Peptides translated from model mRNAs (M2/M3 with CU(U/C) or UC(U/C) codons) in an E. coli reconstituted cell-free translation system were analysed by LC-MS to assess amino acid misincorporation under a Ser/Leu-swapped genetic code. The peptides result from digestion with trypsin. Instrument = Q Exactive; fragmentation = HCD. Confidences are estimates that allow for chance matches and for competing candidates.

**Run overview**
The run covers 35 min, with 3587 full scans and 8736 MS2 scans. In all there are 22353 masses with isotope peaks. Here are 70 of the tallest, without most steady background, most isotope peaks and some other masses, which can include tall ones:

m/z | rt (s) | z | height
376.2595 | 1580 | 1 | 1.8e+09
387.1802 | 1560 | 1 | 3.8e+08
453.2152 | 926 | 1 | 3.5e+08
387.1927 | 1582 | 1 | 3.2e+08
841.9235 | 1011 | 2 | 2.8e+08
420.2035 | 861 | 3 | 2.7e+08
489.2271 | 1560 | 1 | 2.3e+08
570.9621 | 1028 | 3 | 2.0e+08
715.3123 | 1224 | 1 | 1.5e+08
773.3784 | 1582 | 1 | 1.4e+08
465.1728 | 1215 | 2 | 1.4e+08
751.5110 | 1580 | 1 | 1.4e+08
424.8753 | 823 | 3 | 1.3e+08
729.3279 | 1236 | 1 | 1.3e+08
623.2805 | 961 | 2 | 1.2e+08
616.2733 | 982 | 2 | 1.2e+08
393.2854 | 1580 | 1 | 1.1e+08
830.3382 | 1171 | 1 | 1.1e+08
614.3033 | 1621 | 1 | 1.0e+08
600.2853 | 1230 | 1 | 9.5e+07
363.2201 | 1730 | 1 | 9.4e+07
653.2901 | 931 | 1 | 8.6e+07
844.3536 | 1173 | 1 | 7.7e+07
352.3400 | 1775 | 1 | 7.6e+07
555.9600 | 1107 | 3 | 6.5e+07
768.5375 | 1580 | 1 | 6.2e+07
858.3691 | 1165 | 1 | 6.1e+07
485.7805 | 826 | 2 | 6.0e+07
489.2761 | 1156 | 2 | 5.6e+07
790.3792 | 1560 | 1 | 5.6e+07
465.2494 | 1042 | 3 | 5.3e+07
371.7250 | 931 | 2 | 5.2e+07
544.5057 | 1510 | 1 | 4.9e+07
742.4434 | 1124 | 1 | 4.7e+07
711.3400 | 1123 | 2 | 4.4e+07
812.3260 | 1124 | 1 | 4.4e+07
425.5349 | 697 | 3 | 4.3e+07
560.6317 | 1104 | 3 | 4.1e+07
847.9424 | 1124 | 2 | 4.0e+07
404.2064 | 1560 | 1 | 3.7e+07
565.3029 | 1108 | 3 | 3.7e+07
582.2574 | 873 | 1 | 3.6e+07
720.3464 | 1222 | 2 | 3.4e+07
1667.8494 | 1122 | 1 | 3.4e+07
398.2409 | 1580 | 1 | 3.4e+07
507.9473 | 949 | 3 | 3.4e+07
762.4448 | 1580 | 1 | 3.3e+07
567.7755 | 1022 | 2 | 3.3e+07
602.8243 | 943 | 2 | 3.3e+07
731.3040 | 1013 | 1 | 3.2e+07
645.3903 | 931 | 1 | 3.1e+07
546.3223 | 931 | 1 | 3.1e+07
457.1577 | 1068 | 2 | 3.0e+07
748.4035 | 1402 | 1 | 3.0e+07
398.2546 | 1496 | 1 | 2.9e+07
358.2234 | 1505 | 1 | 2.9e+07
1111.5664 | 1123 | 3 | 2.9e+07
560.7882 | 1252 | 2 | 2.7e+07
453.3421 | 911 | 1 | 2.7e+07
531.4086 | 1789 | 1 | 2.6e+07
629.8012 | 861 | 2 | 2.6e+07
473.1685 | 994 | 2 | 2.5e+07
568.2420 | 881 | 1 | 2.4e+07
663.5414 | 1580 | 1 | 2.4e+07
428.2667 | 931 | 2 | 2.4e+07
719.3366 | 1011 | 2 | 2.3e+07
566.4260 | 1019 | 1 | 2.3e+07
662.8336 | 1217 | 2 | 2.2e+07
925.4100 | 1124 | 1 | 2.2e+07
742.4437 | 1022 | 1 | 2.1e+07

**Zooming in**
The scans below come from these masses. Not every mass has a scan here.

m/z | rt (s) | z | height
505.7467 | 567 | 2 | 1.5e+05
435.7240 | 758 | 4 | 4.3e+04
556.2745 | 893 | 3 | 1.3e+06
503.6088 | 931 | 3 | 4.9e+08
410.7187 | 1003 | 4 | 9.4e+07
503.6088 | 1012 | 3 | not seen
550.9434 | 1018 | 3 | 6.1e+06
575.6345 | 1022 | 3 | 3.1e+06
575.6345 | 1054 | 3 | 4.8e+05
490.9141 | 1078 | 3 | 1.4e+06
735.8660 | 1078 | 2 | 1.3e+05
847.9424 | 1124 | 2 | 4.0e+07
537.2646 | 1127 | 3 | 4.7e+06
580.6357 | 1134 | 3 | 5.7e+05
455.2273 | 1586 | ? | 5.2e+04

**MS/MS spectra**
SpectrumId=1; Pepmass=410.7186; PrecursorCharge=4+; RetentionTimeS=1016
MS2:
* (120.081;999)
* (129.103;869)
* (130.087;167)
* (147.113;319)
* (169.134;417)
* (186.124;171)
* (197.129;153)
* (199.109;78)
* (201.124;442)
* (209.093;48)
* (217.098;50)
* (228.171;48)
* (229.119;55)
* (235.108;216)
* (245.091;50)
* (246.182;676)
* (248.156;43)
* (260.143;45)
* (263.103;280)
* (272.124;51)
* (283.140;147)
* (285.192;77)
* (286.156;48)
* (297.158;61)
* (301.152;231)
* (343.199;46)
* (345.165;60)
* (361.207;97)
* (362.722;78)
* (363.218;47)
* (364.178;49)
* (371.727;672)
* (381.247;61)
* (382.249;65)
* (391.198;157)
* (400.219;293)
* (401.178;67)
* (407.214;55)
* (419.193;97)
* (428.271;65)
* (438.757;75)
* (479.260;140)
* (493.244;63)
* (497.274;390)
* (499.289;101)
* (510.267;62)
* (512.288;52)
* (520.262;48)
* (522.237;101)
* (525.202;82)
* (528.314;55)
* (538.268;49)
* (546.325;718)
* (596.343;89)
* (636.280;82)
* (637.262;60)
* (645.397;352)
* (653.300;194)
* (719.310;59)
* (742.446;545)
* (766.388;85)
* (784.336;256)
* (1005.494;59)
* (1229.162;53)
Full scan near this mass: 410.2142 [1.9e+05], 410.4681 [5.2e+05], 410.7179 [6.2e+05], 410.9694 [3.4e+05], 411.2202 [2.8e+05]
Candidates:
1. KFDFDMLPVGKDVK with an M+1 precursor	75%
2. MKFDFDLPVGKDVK with an M+1 precursor	15%
Another sequence also explains some of the peaks.
Labelled peaks for the first candidate: 147.11 (y1), 246.18 (y2), 361.21 (y3), 546.33 (y5), 645.40 (y6), 742.45 (y7), 371.73 (y7(2+)), 248.16 (y7(3+)), 428.27 (y8(2+)), 391.20 (b3), 538.27 (b4), 653.30 (b5), 784.34 (b6), 129.10 (y1-H2O), 130.09 (y1-NH3), 228.17 (y2-H2O), 343.20 (y3-H2O), 528.31 (y5-H2O), 362.72 (y7-H2O(2+)), 363.22 (y7-NH3(2+)), 520.26 (b4-H2O), 169.13 (internal-PV-CO), 186.12 (internal-GK), 197.13 (internal-PV), 235.11 (internal-FD-CO), 263.10 (internal-FD), 285.19 (internal-VGK), 301.15 (internal-GKD), 382.25 (internal-PVGK), 400.22 (internal-VGKD), 497.27 (internal-PVGKD), 525.20 (internal-FDFD), 596.34 (internal-PVGKDV), 120.08 (immonium F)

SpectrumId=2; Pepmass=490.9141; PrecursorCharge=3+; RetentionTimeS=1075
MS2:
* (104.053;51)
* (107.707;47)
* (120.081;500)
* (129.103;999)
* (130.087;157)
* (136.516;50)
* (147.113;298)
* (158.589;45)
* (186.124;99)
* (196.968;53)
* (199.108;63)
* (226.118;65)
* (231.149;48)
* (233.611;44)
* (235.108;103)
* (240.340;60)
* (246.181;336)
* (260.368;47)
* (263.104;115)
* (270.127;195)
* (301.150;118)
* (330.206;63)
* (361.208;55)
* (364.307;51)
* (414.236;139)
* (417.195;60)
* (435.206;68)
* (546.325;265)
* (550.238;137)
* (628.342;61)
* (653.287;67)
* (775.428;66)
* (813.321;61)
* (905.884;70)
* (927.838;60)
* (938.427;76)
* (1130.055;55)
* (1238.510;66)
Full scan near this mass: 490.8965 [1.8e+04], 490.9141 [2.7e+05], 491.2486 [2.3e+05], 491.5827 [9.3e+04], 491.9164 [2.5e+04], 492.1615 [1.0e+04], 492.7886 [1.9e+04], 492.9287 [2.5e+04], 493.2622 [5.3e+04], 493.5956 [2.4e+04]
Candidates:
1. FDFDNSPVGKDVK with an M+3 precursor	90%
Labelled peaks: 147.11 (y1), 246.18 (y2), 361.21 (y3), 546.33 (y5), 263.10 (b2), 129.10 (y1-H2O), 130.09 (y1-NH3), 235.11 (a2), 301.15 (internal-GKD), 120.08 (immonium F)

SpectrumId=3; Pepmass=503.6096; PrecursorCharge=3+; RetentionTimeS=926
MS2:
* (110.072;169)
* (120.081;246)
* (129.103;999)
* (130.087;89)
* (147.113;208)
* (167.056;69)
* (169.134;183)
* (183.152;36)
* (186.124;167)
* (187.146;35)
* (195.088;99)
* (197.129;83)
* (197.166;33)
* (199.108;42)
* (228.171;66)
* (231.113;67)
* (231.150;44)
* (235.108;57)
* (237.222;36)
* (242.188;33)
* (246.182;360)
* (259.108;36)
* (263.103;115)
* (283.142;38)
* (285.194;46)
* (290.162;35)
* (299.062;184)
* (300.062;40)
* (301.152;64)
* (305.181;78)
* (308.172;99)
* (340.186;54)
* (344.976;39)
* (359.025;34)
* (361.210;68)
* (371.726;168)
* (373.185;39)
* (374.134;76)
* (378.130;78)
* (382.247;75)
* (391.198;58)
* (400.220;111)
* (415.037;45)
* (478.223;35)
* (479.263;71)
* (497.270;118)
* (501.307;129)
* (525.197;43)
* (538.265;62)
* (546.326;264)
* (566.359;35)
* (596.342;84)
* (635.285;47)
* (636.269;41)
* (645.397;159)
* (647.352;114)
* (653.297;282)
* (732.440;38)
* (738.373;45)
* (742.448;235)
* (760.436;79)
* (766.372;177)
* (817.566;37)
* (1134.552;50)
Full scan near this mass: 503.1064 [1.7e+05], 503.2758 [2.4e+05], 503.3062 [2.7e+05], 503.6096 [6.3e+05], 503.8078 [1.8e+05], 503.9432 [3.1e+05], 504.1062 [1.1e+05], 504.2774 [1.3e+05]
Candidates:
1. KFDFDLPVGKDVK with an M+1 precursor	90%
Labelled peaks: 147.11 (y1), 246.18 (y2), 361.21 (y3), 546.33 (y5), 645.40 (y6), 742.45 (y7), 371.73 (y7(2+)), 391.20 (b3), 538.27 (b4), 653.30 (b5), 766.37 (b6), 129.10 (y1-H2O), 130.09 (y1-NH3), 228.17 (y2-H2O), 373.19 (b3-H2O), 635.29 (b5-H2O), 636.27 (b5-NH3), 497.27 (p-H2O(3+)), 285.19 (internal-VGK), 301.15 (internal-GKD), 378.13 (internal-DFD), 382.25 (internal-PVGK), 400.22 (internal-VGKD), 525.20 (internal-FDFD), 596.34 (internal-PVGKDV), 120.08 (immonium F)

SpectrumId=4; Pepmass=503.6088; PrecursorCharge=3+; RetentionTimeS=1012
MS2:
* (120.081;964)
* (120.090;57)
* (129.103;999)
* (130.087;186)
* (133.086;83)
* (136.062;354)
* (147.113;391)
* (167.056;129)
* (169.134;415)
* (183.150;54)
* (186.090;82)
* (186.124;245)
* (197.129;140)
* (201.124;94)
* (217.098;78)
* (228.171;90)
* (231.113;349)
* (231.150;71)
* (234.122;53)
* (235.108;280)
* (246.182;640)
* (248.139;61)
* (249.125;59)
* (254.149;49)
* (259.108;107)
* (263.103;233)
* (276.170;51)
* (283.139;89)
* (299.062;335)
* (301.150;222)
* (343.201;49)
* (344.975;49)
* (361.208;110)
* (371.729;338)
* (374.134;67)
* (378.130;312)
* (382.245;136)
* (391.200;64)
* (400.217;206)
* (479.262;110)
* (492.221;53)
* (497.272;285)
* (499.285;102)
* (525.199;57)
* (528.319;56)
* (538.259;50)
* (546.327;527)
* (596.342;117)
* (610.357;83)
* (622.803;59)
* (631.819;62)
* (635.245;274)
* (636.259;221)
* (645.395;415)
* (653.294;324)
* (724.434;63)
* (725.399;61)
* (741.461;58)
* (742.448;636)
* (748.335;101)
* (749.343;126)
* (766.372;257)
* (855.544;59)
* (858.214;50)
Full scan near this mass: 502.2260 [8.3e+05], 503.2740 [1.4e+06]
Candidates:
1. KFDFDLPVGKDVK with an M+1 precursor	85%
2. FDFDKLPVGKDVK with an M+1 precursor	5%
Another sequence also explains some of the peaks.
Labelled peaks for the first candidate: 147.11 (y1), 246.18 (y2), 361.21 (y3), 546.33 (y5), 645.40 (y6), 742.45 (y7), 371.73 (y7(2+)), 855.54 (y8), 276.17 (b2), 391.20 (b3), 538.26 (b4), 653.29 (b5), 766.37 (b6), 631.82 (b11(2+)), 129.10 (y1-H2O), 130.09 (y1-NH3), 228.17 (y2-H2O), 343.20 (y3-H2O), 528.32 (y5-H2O), 724.43 (y7-H2O), 636.26 (b5-NH3), 749.34 (b6-NH3), 497.27 (p-H2O(3+)), 169.13 (internal-PV-CO), 186.12 (internal-GK), 197.13 (internal-PV), 235.11 (internal-FD-CO), 254.15 (internal-PVG), 263.10 (internal-FD), 301.15 (internal-GKD), 378.13 (internal-DFD), 382.25 (internal-PVGK), 525.20 (internal-FDFD), 596.34 (internal-PVGKDV), 120.08 (immonium F)

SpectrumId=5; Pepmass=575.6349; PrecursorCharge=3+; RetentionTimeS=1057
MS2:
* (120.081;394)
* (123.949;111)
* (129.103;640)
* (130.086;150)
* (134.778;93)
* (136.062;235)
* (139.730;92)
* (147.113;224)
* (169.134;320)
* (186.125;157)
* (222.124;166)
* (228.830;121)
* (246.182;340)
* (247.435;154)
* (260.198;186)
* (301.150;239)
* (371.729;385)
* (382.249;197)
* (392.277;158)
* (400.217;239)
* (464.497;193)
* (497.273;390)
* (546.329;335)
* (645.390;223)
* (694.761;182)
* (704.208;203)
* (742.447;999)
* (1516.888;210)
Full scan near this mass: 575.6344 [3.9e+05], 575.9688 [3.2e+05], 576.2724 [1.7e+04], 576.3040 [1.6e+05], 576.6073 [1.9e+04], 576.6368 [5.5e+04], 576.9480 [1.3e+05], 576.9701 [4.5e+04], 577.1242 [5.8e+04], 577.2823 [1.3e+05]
Candidates:
1. KFDFDTDLPVGKDVK with an M+1 precursor	90%
Labelled peaks: 147.11 (y1), 246.18 (y2), 546.33 (y5), 645.39 (y6), 742.45 (y7), 371.73 (y7(2+)), 129.10 (y1-H2O), 130.09 (y1-NH3), 186.13 (internal-GK), 301.15 (internal-GKD), 382.25 (internal-PVGK), 400.22 (internal-VGKD), 497.27 (internal-PVGKD), 120.08 (immonium F)

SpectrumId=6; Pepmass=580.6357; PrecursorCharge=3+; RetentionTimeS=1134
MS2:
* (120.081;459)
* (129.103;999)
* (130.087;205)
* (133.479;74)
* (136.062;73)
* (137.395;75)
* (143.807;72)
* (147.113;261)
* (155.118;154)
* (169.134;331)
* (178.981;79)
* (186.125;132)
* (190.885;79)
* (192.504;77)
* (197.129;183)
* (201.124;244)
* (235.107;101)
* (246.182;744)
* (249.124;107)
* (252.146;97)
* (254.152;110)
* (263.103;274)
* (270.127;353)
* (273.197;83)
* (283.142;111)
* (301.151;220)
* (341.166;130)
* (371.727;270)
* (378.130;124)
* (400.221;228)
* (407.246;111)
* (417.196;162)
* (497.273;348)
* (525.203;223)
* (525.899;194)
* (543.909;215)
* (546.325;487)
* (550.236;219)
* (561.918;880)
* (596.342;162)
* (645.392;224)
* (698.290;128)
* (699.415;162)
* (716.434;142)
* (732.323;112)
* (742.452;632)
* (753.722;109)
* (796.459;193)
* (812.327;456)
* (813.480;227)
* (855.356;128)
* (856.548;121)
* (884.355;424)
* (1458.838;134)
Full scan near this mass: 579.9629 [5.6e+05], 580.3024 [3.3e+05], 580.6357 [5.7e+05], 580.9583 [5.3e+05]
Candidates:
1. MKFDFDTLPVGKDVK	85%
2. KFDFDNDLPVGKDVK with an M+3 precursor	5%
Another sequence also explains some of the peaks.
Labelled peaks for the first candidate: 147.11 (y1), 246.18 (y2), 546.33 (y5), 645.39 (y6), 742.45 (y7), 371.73 (y7(2+)), 129.10 (y1-H2O), 130.09 (y1-NH3), 254.15 (internal-PVG), 301.15 (internal-GKD), 378.13 (internal-DFD), 400.22 (internal-VGKD), 497.27 (internal-PVGKD), 525.20 (internal-FDFD), 596.34 (internal-PVGKDV), 120.08 (immonium F)

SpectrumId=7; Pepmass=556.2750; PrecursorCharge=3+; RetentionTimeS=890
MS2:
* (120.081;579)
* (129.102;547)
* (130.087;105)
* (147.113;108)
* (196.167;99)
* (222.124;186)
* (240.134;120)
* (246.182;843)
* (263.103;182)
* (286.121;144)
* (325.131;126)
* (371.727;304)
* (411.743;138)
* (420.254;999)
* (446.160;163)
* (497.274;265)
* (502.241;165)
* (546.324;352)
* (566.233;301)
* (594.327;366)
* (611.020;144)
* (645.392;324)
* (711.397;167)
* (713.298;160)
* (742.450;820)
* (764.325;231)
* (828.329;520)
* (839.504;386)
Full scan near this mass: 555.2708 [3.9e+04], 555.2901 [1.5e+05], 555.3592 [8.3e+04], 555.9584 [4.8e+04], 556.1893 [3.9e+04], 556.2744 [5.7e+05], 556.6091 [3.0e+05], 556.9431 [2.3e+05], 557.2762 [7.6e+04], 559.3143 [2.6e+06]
Candidates:
1. [+27.9949]-M[+15.9949]KFDFDPPVGKDVK	90%
Labelled peaks: 147.11 (y1), 246.18 (y2), 546.32 (y5), 645.39 (y6), 742.45 (y7), 371.73 (y7(2+)), 839.50 (y8), 420.25 (y8(2+)), 566.23 (b4), 713.30 (b5), 828.33 (b6), 129.10 (y1-H2O), 130.09 (y1-NH3), 411.74 (y8-NH3(2+)), 240.13 (b2-CH4SO), 286.12 (b2-H2O), 764.33 (b6-CH4SO), 263.10 (internal-FD), 497.27 (internal-PVGKD), 594.33 (internal-PPVGKD), 120.08 (immonium F)

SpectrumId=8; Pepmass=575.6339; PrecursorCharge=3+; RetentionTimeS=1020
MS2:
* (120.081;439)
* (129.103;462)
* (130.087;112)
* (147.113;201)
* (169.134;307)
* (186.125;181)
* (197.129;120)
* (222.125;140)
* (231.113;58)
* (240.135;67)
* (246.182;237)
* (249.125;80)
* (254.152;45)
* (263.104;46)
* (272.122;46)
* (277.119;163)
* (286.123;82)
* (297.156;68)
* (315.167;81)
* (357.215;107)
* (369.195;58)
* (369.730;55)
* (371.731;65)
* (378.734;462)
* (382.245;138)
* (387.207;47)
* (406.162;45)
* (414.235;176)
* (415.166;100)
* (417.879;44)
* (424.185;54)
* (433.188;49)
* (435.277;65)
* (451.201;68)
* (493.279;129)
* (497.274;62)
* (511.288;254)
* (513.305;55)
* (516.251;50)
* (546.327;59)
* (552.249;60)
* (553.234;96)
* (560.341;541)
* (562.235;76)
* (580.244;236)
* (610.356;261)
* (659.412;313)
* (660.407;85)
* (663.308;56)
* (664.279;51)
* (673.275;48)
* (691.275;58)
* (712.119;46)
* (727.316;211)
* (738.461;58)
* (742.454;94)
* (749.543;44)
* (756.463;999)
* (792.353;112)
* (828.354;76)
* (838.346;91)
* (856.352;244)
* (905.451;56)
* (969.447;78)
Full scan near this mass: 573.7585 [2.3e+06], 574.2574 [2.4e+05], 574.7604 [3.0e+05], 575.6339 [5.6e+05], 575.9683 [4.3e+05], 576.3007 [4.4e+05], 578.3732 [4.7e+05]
Candidates:
1. KFDFDTDLPVGKDVK with an M+1 precursor	50%
2. FDFDASLISISPWVK	15%
Another sequence also explains some of the peaks.
Labelled peaks for the first candidate: 147.11 (y1), 246.18 (y2), 546.33 (y5), 742.45 (y7), 371.73 (y7(2+)), 129.10 (y1-H2O), 130.09 (y1-NH3), 120.08 (immonium F)

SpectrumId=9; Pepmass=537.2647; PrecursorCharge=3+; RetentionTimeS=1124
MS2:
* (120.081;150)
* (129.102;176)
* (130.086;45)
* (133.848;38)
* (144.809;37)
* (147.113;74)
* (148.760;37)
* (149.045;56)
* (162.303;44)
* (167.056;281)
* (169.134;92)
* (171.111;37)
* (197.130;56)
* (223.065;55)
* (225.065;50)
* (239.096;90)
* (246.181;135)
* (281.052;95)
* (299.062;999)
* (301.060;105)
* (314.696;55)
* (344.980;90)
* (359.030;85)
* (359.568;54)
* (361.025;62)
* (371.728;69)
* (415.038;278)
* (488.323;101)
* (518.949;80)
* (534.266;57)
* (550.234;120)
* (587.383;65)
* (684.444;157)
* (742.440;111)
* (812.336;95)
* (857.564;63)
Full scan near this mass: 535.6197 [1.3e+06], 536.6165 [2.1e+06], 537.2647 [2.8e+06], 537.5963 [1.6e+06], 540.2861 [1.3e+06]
Candidates:
1. DFDDFDLPVGKDVK	60%
Labelled peaks: 147.11 (y1), 246.18 (y2), 742.44 (y7), 371.73 (y7(2+)), 129.10 (y1-H2O), 130.09 (y1-NH3), 120.08 (immonium F)

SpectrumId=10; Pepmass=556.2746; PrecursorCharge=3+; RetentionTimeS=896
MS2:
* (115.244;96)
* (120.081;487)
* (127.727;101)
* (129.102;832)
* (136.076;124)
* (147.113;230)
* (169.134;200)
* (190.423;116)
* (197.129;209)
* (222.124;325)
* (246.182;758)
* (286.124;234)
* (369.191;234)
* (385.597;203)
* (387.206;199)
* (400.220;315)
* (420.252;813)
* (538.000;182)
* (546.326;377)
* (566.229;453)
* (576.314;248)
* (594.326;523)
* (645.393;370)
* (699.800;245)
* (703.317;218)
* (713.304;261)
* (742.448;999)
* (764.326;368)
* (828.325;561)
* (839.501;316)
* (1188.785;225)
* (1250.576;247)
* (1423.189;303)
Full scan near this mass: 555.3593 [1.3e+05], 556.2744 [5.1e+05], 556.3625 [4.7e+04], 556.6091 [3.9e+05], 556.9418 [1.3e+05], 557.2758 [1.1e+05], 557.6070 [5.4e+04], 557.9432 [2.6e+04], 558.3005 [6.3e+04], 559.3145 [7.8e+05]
The same precursor as scan 7 and at about the same time. Recurring here: scan 7's b6, y1, y2, y5, y6, y7, y8 and y8(2+).
Candidates:
1. [+27.9949]-M[+15.9949]KFDFDPPVGKDVK	90%
Labelled peaks: 147.11 (y1), 246.18 (y2), 546.33 (y5), 645.39 (y6), 742.45 (y7), 839.50 (y8), 420.25 (y8(2+)), 566.23 (b4), 713.30 (b5), 828.33 (b6), 129.10 (y1-H2O), 286.12 (b2-H2O), 387.21 (b3-CH4SO), 764.33 (b6-CH4SO), 169.13 (internal-PV-CO), 197.13 (internal-PV), 400.22 (internal-VGKD), 594.33 (internal-PPVGKD), 120.08 (immonium F)

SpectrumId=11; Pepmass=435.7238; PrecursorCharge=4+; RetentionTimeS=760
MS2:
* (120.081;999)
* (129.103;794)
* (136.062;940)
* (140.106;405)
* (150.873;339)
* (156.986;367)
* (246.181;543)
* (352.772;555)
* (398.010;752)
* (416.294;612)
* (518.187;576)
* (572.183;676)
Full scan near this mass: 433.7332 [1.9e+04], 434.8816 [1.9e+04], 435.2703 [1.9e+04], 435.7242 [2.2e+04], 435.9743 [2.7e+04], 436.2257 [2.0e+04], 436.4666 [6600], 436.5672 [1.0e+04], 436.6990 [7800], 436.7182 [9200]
Candidates: unidentified

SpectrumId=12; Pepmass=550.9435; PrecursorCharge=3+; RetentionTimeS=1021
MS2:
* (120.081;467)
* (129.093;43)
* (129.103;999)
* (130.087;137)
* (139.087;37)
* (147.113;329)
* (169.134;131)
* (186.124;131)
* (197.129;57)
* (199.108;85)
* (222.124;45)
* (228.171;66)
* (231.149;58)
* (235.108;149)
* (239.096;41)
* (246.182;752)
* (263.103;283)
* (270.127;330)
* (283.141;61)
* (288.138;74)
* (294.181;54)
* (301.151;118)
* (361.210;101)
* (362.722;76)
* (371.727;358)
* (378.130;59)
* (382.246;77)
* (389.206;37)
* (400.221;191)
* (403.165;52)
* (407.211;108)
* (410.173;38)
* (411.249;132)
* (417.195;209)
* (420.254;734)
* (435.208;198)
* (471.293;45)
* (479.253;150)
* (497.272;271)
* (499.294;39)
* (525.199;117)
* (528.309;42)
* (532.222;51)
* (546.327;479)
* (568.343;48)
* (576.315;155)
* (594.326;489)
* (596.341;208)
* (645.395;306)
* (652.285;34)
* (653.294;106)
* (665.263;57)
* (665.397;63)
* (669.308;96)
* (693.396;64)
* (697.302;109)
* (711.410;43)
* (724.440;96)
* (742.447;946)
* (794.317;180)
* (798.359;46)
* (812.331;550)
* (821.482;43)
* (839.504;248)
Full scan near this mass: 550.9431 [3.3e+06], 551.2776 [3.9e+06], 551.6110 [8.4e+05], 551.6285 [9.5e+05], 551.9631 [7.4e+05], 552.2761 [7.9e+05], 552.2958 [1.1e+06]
Compared with scan 10, the neutral mass is about 15.99 Da lighter. Shared peaks include that scan's y1, y2, y5, y6, y7, y8 and y8(2+). Moved by the same mass: that scan's b5 to 697.30, b6 to 812.33.
Candidates:
1. [+27.9949]-MKFDFDPPVGKDVK	85%
Labelled peaks: 147.11 (y1), 246.18 (y2), 361.21 (y3), 546.33 (y5), 645.40 (y6), 742.45 (y7), 371.73 (y7(2+)), 839.50 (y8), 420.25 (y8(2+)), 288.14 (b2), 435.21 (b3), 697.30 (b5), 812.33 (b6), 129.10 (y1-H2O), 130.09 (y1-NH3), 228.17 (y2-H2O), 471.29 (y4-H2O), 724.44 (y7-H2O), 362.72 (y7-H2O(2+)), 411.25 (y8-H2O(2+)), 270.13 (b2-H2O), 417.20 (b3-H2O), 532.22 (b4-H2O), 794.32 (b6-H2O), 407.21 (a3), 669.31 (a5), 169.13 (internal-PV-CO), 186.12 (internal-GK), 197.13 (internal-PV), 235.11 (internal-FD-CO), 263.10 (internal-FD), 294.18 (internal-PPV), 301.15 (internal-GKD), 378.13 (internal-DFD), 382.25 (internal-PVGK), 400.22 (internal-VGKD), 410.17 (internal-FDF), 497.27 (internal-PVGKD), 525.20 (internal-FDFD), 594.33 (internal-PPVGKD), 596.34 (internal-PVGKDV), 120.08 (immonium F)

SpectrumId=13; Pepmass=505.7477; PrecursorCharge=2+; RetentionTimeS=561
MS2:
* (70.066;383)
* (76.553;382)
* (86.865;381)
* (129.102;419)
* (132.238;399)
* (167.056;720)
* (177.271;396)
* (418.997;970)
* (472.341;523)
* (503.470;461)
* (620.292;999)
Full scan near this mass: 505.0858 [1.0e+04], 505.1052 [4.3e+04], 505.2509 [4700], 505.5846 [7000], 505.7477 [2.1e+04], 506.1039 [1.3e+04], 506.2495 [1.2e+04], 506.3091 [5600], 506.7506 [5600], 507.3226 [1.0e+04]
Candidates:
1. KFDFDELP	45%
Labelled peaks: 620.29 (y5), 70.07 (immonium P)

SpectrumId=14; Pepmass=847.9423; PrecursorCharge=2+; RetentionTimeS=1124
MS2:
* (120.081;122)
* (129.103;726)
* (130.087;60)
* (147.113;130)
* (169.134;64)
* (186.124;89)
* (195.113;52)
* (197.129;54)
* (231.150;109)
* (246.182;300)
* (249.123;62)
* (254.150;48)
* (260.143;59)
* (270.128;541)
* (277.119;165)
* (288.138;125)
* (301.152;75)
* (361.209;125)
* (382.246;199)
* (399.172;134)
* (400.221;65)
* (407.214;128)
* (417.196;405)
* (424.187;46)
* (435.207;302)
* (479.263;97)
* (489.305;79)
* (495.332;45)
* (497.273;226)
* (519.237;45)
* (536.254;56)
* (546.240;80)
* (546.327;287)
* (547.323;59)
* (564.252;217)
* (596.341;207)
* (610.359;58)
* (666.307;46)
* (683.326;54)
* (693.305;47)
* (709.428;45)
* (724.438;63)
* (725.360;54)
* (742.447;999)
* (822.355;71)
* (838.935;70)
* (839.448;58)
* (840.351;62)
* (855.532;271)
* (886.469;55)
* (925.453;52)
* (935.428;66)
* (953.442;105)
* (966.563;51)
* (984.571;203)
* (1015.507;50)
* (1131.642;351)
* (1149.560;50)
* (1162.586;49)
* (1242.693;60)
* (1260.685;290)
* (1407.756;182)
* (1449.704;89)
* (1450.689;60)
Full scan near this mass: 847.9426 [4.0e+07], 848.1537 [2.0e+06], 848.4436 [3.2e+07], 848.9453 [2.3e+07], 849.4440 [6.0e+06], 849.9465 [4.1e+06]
Candidates: unknown

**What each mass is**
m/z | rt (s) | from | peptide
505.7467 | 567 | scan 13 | KFDFDELP (only a guess)
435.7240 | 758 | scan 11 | unknown
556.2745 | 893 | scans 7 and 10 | [+27.9949]-M[+15.9949]KFDFDPPVGKDVK
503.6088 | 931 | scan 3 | KFDFDLPVGKDVK with an M+1 precursor
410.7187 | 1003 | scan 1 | KFDFDMLPVGKDVK with an M+1 precursor (uncertain)
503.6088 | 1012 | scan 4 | KFDFDLPVGKDVK with an M+1 precursor
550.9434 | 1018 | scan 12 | [+27.9949]-MKFDFDPPVGKDVK
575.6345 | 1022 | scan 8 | KFDFDTDLPVGKDVK with an M+1 precursor (uncertain)
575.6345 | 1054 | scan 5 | KFDFDTDLPVGKDVK with an M+1 precursor
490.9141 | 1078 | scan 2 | FDFDNSPVGKDVK with an M+3 precursor
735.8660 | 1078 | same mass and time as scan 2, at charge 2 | FDFDNSPVGKDVK with an M+3 precursor
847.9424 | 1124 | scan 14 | unknown
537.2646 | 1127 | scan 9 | DFDDFDLPVGKDVK (uncertain)
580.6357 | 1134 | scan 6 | MKFDFDTLPVGKDVK
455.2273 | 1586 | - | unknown